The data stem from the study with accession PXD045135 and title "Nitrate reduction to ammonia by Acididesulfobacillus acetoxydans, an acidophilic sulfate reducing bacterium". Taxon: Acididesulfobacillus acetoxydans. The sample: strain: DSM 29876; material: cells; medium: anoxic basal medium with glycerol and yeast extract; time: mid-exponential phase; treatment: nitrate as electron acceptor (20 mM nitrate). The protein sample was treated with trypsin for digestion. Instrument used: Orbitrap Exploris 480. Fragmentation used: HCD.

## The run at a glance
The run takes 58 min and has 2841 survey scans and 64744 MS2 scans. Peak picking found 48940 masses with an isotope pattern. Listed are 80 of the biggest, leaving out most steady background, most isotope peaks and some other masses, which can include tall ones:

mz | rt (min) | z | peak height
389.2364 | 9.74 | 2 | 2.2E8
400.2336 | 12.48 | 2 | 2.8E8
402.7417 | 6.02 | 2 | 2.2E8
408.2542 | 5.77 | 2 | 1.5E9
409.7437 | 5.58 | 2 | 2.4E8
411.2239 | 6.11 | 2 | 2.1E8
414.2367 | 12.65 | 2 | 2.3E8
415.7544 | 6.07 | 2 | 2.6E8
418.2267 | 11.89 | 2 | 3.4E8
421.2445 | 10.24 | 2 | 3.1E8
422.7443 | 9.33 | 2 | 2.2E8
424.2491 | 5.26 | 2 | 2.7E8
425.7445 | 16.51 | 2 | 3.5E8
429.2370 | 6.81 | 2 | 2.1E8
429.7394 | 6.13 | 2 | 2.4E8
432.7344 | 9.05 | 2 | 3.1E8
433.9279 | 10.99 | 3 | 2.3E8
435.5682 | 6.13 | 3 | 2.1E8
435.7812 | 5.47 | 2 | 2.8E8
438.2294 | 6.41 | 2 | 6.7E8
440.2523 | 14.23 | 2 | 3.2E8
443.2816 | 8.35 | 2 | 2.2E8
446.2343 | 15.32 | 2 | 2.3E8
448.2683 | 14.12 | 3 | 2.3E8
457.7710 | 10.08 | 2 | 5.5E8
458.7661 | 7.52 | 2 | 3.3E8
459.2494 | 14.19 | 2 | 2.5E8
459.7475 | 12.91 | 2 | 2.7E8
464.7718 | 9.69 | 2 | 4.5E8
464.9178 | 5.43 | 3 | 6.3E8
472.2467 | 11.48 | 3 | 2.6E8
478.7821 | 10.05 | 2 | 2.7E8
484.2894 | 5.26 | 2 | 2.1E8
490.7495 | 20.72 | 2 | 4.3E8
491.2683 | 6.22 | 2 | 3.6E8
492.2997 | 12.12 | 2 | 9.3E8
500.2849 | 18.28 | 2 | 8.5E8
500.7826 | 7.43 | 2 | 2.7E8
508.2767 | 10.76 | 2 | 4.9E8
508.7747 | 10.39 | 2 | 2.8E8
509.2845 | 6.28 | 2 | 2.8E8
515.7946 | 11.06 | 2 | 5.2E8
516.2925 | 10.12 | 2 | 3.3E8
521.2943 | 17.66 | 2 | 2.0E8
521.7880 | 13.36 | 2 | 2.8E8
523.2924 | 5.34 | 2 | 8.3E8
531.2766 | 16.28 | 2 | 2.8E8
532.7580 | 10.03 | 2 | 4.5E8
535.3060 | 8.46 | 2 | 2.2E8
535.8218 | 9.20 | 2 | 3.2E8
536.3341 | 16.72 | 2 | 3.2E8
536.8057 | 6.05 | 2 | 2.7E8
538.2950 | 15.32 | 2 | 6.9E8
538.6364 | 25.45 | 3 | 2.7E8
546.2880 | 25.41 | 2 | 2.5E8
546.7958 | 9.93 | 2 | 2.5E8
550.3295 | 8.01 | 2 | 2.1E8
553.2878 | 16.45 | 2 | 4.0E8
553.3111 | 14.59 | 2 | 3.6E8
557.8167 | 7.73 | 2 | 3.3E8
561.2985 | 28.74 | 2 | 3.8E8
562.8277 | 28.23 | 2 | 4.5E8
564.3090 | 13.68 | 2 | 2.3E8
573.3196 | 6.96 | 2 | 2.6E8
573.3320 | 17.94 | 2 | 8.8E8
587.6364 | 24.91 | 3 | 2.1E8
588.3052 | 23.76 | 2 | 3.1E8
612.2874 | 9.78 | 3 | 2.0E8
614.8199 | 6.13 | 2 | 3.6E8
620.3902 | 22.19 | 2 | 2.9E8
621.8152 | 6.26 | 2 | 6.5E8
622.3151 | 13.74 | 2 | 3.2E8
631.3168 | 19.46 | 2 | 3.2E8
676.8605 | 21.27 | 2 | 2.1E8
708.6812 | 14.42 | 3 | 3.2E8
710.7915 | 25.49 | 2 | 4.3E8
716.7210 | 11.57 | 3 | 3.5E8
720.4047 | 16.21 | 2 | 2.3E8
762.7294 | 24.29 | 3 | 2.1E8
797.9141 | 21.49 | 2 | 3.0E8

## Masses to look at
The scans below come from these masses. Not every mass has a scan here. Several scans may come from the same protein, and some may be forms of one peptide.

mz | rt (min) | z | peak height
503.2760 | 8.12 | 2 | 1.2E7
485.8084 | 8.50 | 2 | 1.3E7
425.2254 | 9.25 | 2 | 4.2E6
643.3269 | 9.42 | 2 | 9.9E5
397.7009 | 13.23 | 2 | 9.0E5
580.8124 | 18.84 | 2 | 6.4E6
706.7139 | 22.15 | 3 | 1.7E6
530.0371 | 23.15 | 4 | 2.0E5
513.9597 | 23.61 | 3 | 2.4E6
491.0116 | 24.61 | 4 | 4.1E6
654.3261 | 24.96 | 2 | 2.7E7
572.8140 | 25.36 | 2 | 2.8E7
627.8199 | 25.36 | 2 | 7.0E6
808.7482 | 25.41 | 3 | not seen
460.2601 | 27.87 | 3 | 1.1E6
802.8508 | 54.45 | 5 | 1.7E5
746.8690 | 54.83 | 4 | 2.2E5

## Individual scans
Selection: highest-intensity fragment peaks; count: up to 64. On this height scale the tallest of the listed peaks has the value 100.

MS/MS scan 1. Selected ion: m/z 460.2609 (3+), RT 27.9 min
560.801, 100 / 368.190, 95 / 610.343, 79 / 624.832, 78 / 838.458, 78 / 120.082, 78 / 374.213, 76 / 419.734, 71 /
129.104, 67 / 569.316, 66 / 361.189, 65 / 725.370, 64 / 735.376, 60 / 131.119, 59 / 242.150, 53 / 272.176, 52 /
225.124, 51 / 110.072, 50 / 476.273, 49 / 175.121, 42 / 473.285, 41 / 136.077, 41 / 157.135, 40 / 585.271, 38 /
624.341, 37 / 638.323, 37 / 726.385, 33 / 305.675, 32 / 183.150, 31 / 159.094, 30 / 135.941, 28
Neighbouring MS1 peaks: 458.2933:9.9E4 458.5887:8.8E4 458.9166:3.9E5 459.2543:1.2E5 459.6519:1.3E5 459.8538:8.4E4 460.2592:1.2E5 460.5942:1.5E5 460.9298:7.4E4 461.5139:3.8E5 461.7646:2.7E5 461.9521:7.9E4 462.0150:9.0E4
Assigned peaks: 560.801 (y10-NH3²⁺); 610.343 (y6); 624.832 (y11-NH3²⁺); 838.458 (y8); 374.213 (y4); 419.734 (y8²⁺); 569.316 (y10²⁺); 725.370 (y7); 242.150 (b2); 225.124 (b2-NH3); 110.072 (Imm-H); 476.273 (y9²⁺); 175.121 (y1); 473.285 (y5); 624.341 (y11-H2O²⁺); 305.675 (y6²⁺); 159.094 (Imm-W)
Shortlist: {"IQWLLDHVAGAR": "confident"}

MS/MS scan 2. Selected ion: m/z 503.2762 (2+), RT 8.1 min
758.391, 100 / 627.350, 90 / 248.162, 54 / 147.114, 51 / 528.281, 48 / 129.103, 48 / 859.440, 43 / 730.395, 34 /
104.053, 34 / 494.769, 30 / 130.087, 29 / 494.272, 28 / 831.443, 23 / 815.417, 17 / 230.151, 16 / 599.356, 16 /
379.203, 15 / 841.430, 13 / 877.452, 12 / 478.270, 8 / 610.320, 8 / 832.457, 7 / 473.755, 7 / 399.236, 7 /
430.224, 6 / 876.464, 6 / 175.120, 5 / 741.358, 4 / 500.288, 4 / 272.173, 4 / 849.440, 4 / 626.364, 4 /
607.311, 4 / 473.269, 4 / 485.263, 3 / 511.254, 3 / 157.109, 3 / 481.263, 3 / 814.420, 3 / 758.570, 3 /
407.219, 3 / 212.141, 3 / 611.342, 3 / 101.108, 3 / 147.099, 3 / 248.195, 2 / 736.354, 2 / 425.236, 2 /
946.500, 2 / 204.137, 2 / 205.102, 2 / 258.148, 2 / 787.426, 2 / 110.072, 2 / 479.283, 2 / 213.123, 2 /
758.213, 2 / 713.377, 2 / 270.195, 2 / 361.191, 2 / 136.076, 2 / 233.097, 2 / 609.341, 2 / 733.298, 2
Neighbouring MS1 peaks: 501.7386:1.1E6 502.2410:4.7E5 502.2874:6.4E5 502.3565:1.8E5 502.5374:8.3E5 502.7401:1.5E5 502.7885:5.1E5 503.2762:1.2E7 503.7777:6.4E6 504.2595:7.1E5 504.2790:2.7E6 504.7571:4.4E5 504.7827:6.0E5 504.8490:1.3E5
Assigned peaks: 758.391 (b6); 627.350 (b5); 248.162 (y2); 147.114 (y1); 528.281 (b4); 129.103 (y1-H2O); 859.440 (b7); 730.395 (a6); 104.053 (Imm-M); 494.769 (parent-NH3²⁺); 130.087 (y1-NH3); 494.272 (parent-H2O²⁺); 831.443 (y7-H2O); 230.151 (y2-H2O); 599.356 (a5); 379.203 (y3); 841.430 (b7-H2O); 478.270 (y4); 610.320 (b5-NH3); 399.236 (b3); 430.224 (b7²⁺); 741.358 (b6-NH3); 500.288 (a4); 849.440 (y7); 607.311 (y5); 511.254 (b4-NH3); 101.108 (Imm-K); 736.354 (y6); 205.102 (int. MT-CO); 270.195 (b2); 361.191 (y3-H2O); 233.097 (int. MT); 609.341 (b5-H2O)
Shortlist: {"RIEEVMTK": "confident"}

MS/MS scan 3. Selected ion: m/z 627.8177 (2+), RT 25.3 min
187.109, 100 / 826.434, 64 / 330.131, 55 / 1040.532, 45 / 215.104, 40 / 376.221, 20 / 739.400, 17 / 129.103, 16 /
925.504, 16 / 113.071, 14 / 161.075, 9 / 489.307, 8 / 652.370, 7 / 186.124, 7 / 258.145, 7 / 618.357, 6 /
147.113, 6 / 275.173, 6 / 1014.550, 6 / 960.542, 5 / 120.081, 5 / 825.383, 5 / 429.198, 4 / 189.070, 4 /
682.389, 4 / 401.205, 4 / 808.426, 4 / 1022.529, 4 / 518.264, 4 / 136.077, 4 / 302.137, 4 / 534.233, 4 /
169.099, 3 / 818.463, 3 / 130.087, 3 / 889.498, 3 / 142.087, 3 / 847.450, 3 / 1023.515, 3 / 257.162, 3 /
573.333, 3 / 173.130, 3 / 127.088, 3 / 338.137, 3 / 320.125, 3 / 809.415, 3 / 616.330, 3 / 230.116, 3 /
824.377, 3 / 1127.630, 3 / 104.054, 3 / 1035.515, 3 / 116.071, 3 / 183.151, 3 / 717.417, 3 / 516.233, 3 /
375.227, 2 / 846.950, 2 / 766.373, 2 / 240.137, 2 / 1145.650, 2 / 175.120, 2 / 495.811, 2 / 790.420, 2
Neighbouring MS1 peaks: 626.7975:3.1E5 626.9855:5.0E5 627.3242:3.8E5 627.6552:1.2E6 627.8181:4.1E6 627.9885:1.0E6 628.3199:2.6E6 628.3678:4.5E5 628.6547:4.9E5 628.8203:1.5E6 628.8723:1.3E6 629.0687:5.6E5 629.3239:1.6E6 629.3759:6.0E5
Assigned peaks: 187.109 (a2); 826.434 (y7); 330.131 (b3); 1040.532 (y9); 215.104 (b2); 376.221 (y3); 739.400 (y6); 129.103 (y1-H2O); 925.504 (y8); 489.307 (y4); 652.370 (y5); 258.145 (y2-NH3); 147.113 (y1); 275.173 (y2); 429.198 (b4); 401.205 (a4); 808.426 (y7-H2O); 1022.529 (y9-H2O); 136.077 (Imm-Y); 302.137 (a3); 130.087 (y1-NH3); 257.162 (y2-H2O); 338.137 (int. SSY); 320.125 (int. SSY-H2O); 809.415 (y7-NH3); 230.116 (int. TQ); 516.233 (b5)
Shortlist: {"DVDVSSYLTQK": "confident"}
Likely also present: GMDDVFAGKAATVSGVVEK (3+), giving 189.070 (b2); 375.227 (y3); 717.417 (y7); 818.463 (y8); 889.498 (y9); 960.542 (y10); 1145.650 (y12)

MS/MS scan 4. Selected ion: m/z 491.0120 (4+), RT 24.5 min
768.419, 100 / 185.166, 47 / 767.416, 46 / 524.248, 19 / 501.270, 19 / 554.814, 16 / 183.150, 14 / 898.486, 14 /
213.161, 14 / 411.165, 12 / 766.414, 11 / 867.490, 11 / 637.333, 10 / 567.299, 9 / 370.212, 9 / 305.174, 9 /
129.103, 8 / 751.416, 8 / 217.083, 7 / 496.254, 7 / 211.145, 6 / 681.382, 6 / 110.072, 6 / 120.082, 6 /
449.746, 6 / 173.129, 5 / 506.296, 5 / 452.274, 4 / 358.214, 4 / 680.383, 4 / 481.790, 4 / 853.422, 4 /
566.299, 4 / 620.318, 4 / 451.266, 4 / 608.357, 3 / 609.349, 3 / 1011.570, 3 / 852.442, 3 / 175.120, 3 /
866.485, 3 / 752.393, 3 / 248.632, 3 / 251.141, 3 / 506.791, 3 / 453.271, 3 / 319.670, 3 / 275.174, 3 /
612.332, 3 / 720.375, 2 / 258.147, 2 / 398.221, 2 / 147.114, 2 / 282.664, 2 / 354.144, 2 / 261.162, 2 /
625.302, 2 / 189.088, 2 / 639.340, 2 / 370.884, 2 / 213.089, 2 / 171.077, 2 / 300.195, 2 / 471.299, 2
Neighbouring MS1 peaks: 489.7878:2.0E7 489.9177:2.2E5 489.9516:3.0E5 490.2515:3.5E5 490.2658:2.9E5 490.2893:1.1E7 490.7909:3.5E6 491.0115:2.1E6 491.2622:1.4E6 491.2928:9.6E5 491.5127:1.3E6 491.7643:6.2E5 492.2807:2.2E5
Assigned peaks: 767.416 (y13-NH3²⁺); 524.248 (b5); 501.270 (y4); 554.814 (y9²⁺); 898.486 (y7); 411.165 (b4); 637.333 (b6); 370.212 (y9³⁺); 129.103 (y1-H2O); 751.416 (y6); 217.083 (b2); 496.254 (a5); 110.072 (Imm-H); 120.082 (Imm-F); 449.746 (y7²⁺); 358.214 (int. PIF); 620.318 (y5-H2O); 608.357 (int. PIFLH); 1011.570 (y8); 251.141 (y4²⁺); 319.670 (y5²⁺); 275.174 (y2); 612.332 (y10²⁺); 720.375 (b7-H2O); 258.147 (y2-NH3); 398.221 (int. FLH); 147.114 (y1); 354.144 (b3); 189.088 (a2); 471.299 (int. PIFL)
Shortlist: {"SEHGIITDPIFLHPEQK": "confident"}

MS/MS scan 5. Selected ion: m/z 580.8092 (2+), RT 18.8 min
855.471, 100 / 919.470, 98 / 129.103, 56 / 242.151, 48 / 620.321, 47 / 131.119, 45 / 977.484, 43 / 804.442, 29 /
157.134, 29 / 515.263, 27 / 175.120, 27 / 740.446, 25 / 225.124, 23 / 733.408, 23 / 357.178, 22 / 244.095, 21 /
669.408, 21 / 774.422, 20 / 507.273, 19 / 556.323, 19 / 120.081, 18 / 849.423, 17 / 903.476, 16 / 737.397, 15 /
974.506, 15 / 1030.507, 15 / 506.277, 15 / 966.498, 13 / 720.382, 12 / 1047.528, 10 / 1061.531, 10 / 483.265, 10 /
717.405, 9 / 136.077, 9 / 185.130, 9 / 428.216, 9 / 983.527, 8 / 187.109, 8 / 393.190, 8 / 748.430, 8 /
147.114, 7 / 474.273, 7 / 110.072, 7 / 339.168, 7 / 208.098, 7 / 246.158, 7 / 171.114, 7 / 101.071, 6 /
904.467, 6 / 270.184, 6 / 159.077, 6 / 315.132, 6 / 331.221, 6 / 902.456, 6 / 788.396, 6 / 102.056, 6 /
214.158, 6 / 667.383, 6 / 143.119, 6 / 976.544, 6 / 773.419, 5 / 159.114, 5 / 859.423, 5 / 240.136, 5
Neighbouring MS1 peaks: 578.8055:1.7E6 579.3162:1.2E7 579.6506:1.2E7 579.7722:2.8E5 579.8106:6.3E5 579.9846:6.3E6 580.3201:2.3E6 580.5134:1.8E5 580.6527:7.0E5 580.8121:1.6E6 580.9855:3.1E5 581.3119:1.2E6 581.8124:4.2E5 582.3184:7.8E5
Assigned peaks: 855.471 (y8-CH4SO); 919.470 (y8); 242.151 (b2); 620.321 (y5); 804.442 (y7); 515.263 (y9-H2O²⁺); 175.120 (y1); 740.446 (y7-CH4SO); 225.124 (b2-NH3); 733.408 (y6); 357.178 (b3); 669.408 (y6-CH4SO); 556.323 (y5-CH4SO); 1030.507 (y9-NH3); 506.277 (y4); 1047.528 (y9); 428.216 (b4); 983.527 (y9-CH4SO); 393.190 (y3); 339.168 (b3-H2O); 246.158 (y2); 101.071 (Imm-Q); 315.132 (int. QDA); 214.158 (a2)
Shortlist: {"IQDALNLM(ox)AR": "confident"}

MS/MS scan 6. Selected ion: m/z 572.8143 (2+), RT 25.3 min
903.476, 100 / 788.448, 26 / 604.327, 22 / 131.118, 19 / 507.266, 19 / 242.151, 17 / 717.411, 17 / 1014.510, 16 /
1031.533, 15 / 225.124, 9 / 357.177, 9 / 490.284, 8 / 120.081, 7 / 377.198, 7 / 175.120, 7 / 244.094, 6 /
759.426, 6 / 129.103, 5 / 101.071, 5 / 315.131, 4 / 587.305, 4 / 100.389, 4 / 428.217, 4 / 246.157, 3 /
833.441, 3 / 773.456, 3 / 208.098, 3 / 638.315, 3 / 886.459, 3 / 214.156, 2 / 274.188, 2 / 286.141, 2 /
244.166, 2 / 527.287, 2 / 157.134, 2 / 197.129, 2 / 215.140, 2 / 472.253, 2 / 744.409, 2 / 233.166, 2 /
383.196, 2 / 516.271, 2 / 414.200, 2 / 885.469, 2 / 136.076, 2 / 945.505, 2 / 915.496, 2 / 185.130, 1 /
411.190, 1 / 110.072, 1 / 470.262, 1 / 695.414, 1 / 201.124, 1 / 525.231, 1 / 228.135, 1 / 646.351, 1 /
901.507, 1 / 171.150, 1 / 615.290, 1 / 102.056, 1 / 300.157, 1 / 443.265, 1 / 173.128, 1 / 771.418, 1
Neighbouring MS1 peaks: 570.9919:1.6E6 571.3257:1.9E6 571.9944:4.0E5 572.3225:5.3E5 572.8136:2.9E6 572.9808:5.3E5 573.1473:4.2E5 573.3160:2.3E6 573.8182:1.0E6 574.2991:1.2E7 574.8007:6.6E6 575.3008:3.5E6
Relative to scan 5, this peptide measures about 15.99 Da lighter. Shared peaks include scan 5's b2, b3, b4, y1 and y2. Moved by the same mass: scan 5's y3 to 377.198, y4 to 490.284, y5 to 604.327, y6 to 717.411, y7 to 788.448.
Assigned peaks: 903.476 (y8); 788.448 (y7); 604.327 (y5); 507.266 (y9-H2O²⁺); 242.151 (b2); 717.411 (y6); 1014.510 (y9-NH3); 1031.533 (y9); 225.124 (b2-NH3); 357.177 (b3); 490.284 (y4); 377.198 (y3); 175.120 (y1); 244.094 (int. QD); 101.071 (Imm-Q); 315.131 (int. QDA); 587.305 (y5-NH3); 428.217 (b4); 246.157 (y2); 638.315 (b6-NH3); 214.156 (a2); 157.134 (int. AL-CO); 516.271 (y9²⁺); 414.200 (int. DALN); 885.469 (y8-H2O); 185.130 (int. AL); 411.190 (b4-NH3); 228.135 (int. LN); 300.157 (int. DAL); 771.418 (y7-NH3)
Shortlist: {"IQDALNLMAR": "confident"}

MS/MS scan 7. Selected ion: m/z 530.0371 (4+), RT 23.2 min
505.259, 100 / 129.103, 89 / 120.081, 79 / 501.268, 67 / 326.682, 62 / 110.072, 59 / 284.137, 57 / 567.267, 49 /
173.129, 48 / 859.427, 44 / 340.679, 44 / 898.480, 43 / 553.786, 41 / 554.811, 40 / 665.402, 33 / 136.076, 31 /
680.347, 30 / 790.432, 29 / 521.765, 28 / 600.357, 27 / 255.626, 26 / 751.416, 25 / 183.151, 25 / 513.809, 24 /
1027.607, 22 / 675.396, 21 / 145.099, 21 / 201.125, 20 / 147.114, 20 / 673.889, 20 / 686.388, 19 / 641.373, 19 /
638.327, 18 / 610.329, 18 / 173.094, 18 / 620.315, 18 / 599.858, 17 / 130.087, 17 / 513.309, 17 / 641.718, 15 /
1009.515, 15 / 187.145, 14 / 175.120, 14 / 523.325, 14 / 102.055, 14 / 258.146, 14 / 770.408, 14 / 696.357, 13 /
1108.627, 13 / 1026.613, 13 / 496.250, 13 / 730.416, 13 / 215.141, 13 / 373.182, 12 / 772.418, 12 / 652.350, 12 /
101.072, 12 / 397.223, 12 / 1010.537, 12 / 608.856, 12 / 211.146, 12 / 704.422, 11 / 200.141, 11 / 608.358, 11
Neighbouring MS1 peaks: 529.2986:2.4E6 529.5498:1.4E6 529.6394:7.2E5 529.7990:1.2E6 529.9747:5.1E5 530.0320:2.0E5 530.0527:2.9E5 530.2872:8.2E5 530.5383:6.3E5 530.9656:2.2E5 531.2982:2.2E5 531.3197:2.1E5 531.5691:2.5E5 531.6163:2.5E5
Relative to scan 4, this peptide measures about 156.10 Da heavier. The peaks in common include scan 4's y1, y4, y6, y7 and y9²⁺. Shifted by that mass: that scan's b2 to 373.182 (b3 here), b4 to 567.267 (b5 here), b5 to 680.347 (b6 here).
Assigned peaks: 505.259 (b9²⁺); 129.103 (y1-H2O); 120.081 (Imm-F); 501.268 (y4); 110.072 (Imm-H); 284.137 (b5²⁺); 567.267 (b5); 340.679 (b6²⁺); 898.480 (y7); 553.786 (b10²⁺); 554.811 (y9²⁺); 680.347 (b6); 255.626 (b4²⁺); 751.416 (y6); 183.151 (int. PI-CO); 147.114 (y1); 638.327 (y5); 610.329 (b11²⁺); 620.315 (y5-H2O); 130.087 (y1-NH3); 1009.515 (b9); 187.145 (int. IT-CO); 102.055 (Imm-E); 258.146 (y2-NH3); 1108.627 (y9); 496.250 (b9-H2O²⁺); 215.141 (int. IT); 373.182 (b3); 101.072 (Imm-Q); 397.223 (b7²⁺); 211.146 (int. PI); 608.358 (int. PIFLH)
Shortlist: {"RSEHGIITDPIFLHPEQK": "confident"}

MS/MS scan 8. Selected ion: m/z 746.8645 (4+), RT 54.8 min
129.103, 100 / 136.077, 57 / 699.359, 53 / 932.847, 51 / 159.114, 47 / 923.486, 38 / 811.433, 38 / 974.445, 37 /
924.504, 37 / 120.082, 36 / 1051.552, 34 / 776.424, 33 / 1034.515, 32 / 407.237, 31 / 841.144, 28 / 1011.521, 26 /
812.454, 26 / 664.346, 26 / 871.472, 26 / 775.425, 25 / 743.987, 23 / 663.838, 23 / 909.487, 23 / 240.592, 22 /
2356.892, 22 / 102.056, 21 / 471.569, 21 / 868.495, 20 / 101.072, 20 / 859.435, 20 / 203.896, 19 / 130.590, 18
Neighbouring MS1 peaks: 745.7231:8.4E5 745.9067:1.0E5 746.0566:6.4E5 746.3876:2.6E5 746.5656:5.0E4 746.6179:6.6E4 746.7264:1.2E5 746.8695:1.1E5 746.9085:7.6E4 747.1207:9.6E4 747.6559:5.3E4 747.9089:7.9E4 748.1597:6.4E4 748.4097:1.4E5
Assigned peaks: none made
Shortlist: no reliable match

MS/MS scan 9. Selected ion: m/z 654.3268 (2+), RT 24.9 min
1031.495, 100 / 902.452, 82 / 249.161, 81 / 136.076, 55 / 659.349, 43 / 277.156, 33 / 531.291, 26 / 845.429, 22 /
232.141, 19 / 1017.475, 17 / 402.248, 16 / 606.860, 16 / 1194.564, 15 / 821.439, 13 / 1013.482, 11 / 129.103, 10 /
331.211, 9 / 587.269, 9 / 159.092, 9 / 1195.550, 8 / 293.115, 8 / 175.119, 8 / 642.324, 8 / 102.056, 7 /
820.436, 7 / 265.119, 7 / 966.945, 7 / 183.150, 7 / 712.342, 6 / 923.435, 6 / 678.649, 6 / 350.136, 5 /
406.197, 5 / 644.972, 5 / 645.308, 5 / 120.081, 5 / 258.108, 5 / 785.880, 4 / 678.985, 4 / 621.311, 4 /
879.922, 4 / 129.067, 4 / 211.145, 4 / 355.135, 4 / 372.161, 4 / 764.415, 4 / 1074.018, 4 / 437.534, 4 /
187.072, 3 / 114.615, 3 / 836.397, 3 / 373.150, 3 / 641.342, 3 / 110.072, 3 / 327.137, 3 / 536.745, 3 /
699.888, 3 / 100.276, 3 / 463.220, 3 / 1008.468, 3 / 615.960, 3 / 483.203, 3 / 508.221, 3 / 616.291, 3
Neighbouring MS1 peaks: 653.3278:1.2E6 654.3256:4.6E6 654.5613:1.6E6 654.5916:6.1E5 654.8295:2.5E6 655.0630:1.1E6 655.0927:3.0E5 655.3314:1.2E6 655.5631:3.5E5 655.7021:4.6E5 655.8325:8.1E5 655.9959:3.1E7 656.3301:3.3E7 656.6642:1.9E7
Assigned peaks: 1031.495 (y9); 902.452 (y8); 249.161 (a2); 136.076 (Imm-Y); 659.349 (y6); 277.156 (b2); 531.291 (y5); 845.429 (y7); 232.141 (y2); 402.248 (y4); 1194.564 (y10); 1013.482 (y9-H2O); 331.211 (y3); 159.092 (Imm-W); 293.115 (int. YE); 175.119 (y1); 642.324 (y6-NH3); 102.056 (Imm-E); 265.119 (int. YE-CO); 350.136 (int. YEG); 406.197 (b3); 258.108 (int. QE); 187.072 (int. EG); 373.150 (int. EGW); 641.342 (y6-H2O); 463.220 (b4)
Shortlist: {"LYEGWQEAVGR": "confident"}

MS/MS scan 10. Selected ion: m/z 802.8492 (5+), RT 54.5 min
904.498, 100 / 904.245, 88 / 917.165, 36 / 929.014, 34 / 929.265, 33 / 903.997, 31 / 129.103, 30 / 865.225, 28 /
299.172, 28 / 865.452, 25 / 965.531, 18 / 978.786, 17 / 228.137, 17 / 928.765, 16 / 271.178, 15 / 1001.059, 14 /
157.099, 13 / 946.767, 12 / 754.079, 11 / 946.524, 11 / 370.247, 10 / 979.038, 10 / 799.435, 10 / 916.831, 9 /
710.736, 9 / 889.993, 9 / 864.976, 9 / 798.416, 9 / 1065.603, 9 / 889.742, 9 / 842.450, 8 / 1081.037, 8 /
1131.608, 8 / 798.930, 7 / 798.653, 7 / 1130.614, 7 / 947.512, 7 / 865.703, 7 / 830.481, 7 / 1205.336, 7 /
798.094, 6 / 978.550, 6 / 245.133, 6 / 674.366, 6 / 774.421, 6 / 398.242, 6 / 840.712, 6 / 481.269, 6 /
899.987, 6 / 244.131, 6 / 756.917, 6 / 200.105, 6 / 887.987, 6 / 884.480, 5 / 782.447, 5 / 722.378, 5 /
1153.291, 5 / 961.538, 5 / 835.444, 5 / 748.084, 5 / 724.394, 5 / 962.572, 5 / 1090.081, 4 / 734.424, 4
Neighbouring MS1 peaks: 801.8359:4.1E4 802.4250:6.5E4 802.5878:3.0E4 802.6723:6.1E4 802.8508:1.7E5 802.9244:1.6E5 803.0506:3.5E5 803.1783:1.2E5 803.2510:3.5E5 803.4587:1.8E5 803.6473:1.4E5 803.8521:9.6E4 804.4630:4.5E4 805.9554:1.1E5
Assigned peaks: 129.103 (a2); 299.172 (b4); 965.531 (y19²⁺); 228.137 (b3); 271.178 (y2-NH3); 1001.059 (y20²⁺); 157.099 (b2); 370.247 (y3-NH3); 799.435 (parent-NH3⁵⁺); 674.366 (y13²⁺); 398.242 (b5); 481.269 (y9²⁺); 244.131 (int. SVG); 200.105 (int. GAA); 961.538 (y9); 748.084 (y22³⁺)
Shortlist: {"VGAAVGVTDDTIERAEALLKAGVDVLVVDTAHGHSVGVLR": "tentative"}

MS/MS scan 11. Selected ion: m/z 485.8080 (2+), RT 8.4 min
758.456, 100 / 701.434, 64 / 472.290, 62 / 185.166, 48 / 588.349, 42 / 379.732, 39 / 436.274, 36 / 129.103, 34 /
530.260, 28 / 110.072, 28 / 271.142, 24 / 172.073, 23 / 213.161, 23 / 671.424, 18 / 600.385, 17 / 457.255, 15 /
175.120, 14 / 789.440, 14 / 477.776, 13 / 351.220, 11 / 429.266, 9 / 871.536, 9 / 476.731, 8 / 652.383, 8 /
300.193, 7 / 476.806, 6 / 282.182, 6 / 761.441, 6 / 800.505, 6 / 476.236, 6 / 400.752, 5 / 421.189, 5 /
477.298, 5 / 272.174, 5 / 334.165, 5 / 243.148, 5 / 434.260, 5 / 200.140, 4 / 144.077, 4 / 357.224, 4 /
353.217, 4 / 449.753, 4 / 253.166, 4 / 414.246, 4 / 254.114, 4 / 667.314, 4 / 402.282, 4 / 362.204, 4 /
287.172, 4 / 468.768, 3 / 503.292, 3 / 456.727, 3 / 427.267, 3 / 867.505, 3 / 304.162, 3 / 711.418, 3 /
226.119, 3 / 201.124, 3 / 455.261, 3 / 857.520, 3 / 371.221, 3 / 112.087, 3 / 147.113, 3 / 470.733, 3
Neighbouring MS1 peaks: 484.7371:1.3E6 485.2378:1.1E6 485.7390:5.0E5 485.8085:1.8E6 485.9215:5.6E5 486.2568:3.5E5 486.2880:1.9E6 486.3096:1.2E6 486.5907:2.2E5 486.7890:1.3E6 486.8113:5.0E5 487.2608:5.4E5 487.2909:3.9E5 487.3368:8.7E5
Assigned peaks: 758.456 (y7); 472.290 (y4); 185.166 (a2); 379.732 (y7²⁺); 436.274 (y8²⁺); 213.161 (b2); 671.424 (y6); 600.385 (y5); 175.120 (y1); 871.536 (y8); 300.193 (b3); 476.806 (parent-H2O²⁺); 282.182 (b3-H2O); 477.298 (parent-NH3²⁺); 200.140 (int. AK); 357.224 (y3-H2O); 353.217 (b4-H2O); 287.172 (int. SAK); 427.267 (y8-H2O²⁺); 201.124 (int. LS); 455.261 (y4-NH3); 371.221 (y7-NH3²⁺); 112.087 (Imm-R-NH3)
Shortlist: {"VLSAKPLSR": "confident"}

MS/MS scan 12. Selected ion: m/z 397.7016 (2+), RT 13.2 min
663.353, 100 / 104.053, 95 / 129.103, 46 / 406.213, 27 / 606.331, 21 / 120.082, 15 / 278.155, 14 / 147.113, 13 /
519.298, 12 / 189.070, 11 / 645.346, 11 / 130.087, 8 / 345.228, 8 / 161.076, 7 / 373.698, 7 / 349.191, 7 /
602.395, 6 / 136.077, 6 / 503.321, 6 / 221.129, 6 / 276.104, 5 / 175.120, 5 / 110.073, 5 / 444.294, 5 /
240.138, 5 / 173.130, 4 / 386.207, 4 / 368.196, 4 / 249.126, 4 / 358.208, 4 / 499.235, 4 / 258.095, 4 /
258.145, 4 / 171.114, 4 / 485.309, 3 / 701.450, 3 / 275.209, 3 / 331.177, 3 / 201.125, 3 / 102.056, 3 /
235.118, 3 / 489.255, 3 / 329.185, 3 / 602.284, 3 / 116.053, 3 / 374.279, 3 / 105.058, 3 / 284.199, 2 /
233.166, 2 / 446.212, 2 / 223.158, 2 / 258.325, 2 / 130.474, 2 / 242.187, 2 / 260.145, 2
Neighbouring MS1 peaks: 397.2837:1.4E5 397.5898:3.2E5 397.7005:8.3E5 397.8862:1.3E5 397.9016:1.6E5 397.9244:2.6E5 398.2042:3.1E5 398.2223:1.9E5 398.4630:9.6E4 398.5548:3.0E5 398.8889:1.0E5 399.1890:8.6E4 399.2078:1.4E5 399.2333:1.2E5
Assigned peaks: 663.353 (y7); 104.053 (Imm-M); 129.103 (y1-H2O); 406.213 (y4); 606.331 (y6); 278.155 (y2); 147.113 (y1); 519.298 (y5); 189.070 (b2); 645.346 (y7-H2O); 130.087 (y1-NH3); 161.076 (a2); 349.191 (y3); 276.104 (b3); 173.130 (int. SI-CO); 499.235 (b6-H2O); 258.095 (b3-H2O); 258.145 (int. GSI); 171.114 (int. IG); 201.125 (int. SI); 329.185 (int. SIGA); 105.058 (Imm-M+i); 446.212 (b5); 260.145 (y2-H2O)
Shortlist: {"MGSIGAMK": "confident"}

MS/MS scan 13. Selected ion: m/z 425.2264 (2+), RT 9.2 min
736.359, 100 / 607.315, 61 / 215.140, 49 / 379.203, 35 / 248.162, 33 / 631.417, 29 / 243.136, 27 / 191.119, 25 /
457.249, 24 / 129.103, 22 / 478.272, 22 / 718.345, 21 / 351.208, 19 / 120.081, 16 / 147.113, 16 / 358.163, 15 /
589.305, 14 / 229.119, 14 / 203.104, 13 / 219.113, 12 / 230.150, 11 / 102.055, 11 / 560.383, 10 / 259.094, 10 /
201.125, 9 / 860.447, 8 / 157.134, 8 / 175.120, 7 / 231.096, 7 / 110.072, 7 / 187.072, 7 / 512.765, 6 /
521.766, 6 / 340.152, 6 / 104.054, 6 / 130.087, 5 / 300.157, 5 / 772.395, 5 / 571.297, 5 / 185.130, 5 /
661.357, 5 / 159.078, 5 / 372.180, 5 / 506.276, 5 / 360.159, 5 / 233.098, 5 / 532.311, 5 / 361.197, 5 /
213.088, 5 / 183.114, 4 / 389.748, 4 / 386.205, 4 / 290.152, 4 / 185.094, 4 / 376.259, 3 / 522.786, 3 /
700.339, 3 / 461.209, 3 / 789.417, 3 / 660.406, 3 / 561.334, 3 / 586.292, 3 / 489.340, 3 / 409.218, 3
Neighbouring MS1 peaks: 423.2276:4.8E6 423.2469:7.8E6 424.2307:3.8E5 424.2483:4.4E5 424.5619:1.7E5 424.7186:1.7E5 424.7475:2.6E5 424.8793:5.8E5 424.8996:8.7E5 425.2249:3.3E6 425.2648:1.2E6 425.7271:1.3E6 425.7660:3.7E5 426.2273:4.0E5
Relative to scan 2, this peptide measures about 156.10 Da lighter. Recurring here: that scan's y1, y2, y3, y4, y5 and y6. Shifted by that mass: that scan's b3 to 243.136 (b2 here), b4 to 372.180 (b3 here).
Assigned peaks: 736.359 (y6); 607.315 (y5); 215.140 (a2); 379.203 (y3); 248.162 (y2); 243.136 (b2); 129.103 (y1-H2O); 478.272 (y4); 718.345 (y6-H2O); 147.113 (y1); 358.163 (int. EEV); 589.305 (y5-H2O); 230.150 (y2-H2O); 102.055 (Imm-E); 259.094 (int. EE); 340.152 (int. EEV-H2O); 104.054 (Imm-M); 130.087 (y1-NH3); 372.180 (b3); 360.159 (int. EVM); 233.098 (int. MT); 461.209 (int. EVMT)
Shortlist: {"IEEVMTK": "confident"}
Likely also present: LDALAQEGAKEK (3+), giving 229.119 (b2); 300.157 (b3); 532.311 (y5); 661.357 (y6); 789.417 (y7); 860.447 (y8)

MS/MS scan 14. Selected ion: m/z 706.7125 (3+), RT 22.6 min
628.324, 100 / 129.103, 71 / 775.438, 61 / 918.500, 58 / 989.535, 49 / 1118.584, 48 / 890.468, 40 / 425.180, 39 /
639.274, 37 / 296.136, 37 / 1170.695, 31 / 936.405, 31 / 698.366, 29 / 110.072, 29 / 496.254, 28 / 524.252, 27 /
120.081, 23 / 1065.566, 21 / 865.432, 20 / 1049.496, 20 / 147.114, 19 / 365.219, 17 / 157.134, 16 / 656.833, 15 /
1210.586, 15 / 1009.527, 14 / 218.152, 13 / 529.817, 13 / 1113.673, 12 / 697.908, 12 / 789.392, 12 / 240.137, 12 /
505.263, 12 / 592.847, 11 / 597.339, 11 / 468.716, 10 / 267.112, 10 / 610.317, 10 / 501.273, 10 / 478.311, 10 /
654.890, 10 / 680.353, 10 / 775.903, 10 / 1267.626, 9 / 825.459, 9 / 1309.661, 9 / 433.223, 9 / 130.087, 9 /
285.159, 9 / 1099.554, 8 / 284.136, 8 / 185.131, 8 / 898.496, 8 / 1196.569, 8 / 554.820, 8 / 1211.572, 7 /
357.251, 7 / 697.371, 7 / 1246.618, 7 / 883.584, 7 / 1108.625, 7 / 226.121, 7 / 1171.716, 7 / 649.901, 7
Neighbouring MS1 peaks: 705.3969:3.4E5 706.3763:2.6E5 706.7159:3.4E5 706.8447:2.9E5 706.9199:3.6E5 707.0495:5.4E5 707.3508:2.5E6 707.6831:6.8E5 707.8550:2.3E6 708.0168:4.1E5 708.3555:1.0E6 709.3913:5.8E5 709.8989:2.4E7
Assigned peaks: 129.103 (y1-H2O); 775.438 (b7-H2O); 110.072 (Imm-H); 496.254 (b9-H2O²⁺); 120.081 (Imm-F); 147.114 (y1); 1009.527 (b9); 505.263 (b9²⁺); 610.317 (b11²⁺); 501.273 (y4); 680.353 (b6); 130.087 (y1-NH3); 284.136 (b5²⁺); 898.496 (y7); 554.820 (y9²⁺); 1108.625 (y9)
Shortlist: {"RSEHGIITDPIFLHPEQK with an M+1 precursor": "tentative"}

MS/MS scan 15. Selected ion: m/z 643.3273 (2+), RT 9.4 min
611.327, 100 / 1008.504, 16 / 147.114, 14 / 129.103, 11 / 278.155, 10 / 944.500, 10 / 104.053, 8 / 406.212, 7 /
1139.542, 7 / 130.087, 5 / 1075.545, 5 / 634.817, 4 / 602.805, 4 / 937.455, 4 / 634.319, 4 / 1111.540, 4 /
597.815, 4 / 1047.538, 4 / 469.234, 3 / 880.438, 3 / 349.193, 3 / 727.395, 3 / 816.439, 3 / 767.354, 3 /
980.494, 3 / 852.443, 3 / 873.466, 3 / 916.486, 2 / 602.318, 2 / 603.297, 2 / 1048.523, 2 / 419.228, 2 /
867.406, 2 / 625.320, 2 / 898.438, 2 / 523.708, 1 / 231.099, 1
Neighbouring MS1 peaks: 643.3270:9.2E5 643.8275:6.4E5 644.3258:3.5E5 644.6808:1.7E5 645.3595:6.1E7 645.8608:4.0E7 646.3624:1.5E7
Against scan 12, the neutral mass is about 491.25 Da heavier. Recurring here: that scan's y1, y2, y3 and y4. Moved by the same mass: scan 12's b3 to 767.354 (b7 here), b5 to 937.455 (b9 here).
Assigned peaks: 611.327 (parent-CH4SO²⁺); 1008.504 (b10); 147.114 (y1); 129.103 (y1-H2O); 278.155 (y2); 944.500 (b10-CH4SO); 104.053 (Imm-M); 406.212 (y4); 1139.542 (b11); 130.087 (y1-NH3); 1075.545 (b11-CH4SO); 634.817 (parent-NH3²⁺); 937.455 (b9); 634.319 (parent-H2O²⁺); 1111.540 (a11); 469.234 (b9²⁺); 880.438 (b8); 349.193 (y3); 816.439 (b8-CH4SO); 767.354 (b7); 852.443 (a8); 873.466 (b9-CH4SO); 867.406 (y9)
Shortlist: {"VYRGM(ox)GSIGAMK": "confident"}

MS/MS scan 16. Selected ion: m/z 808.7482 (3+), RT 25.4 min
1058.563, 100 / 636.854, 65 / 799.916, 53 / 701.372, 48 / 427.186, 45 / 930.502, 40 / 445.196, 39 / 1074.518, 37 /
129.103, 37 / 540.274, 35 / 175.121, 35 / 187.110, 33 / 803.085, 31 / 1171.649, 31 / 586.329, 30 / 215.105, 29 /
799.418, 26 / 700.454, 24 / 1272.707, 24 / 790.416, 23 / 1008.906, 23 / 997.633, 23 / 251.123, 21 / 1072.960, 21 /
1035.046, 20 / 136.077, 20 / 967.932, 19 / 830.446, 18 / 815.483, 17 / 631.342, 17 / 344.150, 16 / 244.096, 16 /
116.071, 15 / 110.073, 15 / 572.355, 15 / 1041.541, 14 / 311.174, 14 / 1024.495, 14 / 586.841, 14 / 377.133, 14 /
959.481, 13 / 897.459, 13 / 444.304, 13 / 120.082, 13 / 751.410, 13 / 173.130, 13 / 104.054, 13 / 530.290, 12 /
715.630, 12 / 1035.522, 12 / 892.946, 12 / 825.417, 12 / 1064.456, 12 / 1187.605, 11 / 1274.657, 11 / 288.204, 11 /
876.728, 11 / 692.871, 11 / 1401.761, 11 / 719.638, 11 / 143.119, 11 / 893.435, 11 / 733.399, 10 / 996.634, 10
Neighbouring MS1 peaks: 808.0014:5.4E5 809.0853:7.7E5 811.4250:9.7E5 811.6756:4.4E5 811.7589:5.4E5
Assigned peaks: 1074.518 (y9); 175.121 (y1); 803.085 (parent-NH3³⁺); 251.123 (y4-NH3²⁺); 830.446 (y7); 631.342 (y5); 244.096 (b3); 110.073 (Imm-H); 959.481 (y8); 897.459 (b17²⁺); 104.054 (Imm-M); 892.946 (y15²⁺); 1187.605 (y10)
Shortlist: {"EGGIGIIHKNMSIDEQALEVDR": "fairly confident"}

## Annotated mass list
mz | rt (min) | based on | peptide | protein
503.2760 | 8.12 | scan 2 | RIEEVMTK | guaB
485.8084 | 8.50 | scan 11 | VLSAKPLSR | glpK
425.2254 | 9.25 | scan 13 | IEEVMTK | guaB
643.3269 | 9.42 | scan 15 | VYRGM(ox)GSIGAMK | guaB
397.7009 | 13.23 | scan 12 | MGSIGAMK | guaB
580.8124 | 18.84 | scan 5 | IQDALNLM(ox)AR | guaB
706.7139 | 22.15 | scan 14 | RSEHGIITDPIFLHPEQK with an M+1 precursor (only a guess) | guaB, if the peptide is right
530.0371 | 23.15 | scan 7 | RSEHGIITDPIFLHPEQK | guaB
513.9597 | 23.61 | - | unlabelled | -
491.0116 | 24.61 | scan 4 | SEHGIITDPIFLHPEQK | guaB
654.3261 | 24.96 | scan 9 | LYEGWQEAVGR | glpK
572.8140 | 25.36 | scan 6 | IQDALNLMAR | guaB
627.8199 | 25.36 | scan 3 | DVDVSSYLTQK | guaB
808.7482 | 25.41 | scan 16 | EGGIGIIHKNMSIDEQALEVDR | guaB
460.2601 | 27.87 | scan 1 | IQWLLDHVAGAR | glpK
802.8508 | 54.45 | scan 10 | VGAAVGVTDDTIERAEALLKAGVDVLVVDTAHGHSVGVLR (uncertain) | guaB, if the peptide is right
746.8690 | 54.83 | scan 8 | unlabelled | -

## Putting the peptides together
- Scans 1, 9 and 11: 3 peptides of Glycerol kinase (glpK, A0A8S0WKX7). These scans cover residues 141-152 and 481-500 of its 501 residues.
- Scans 2, 3, 4, 5, 6, 7, 12, 13, 15 and 16: 9 peptides of Inosine-5'-monophosphate dehydrogenase (guaB, A0A8S0VY11). These scans cover residues 28-38, 65-86, 89-116, 148-155 and 383-394 of its 483 residues. Scans 10 and 14 may belong here too.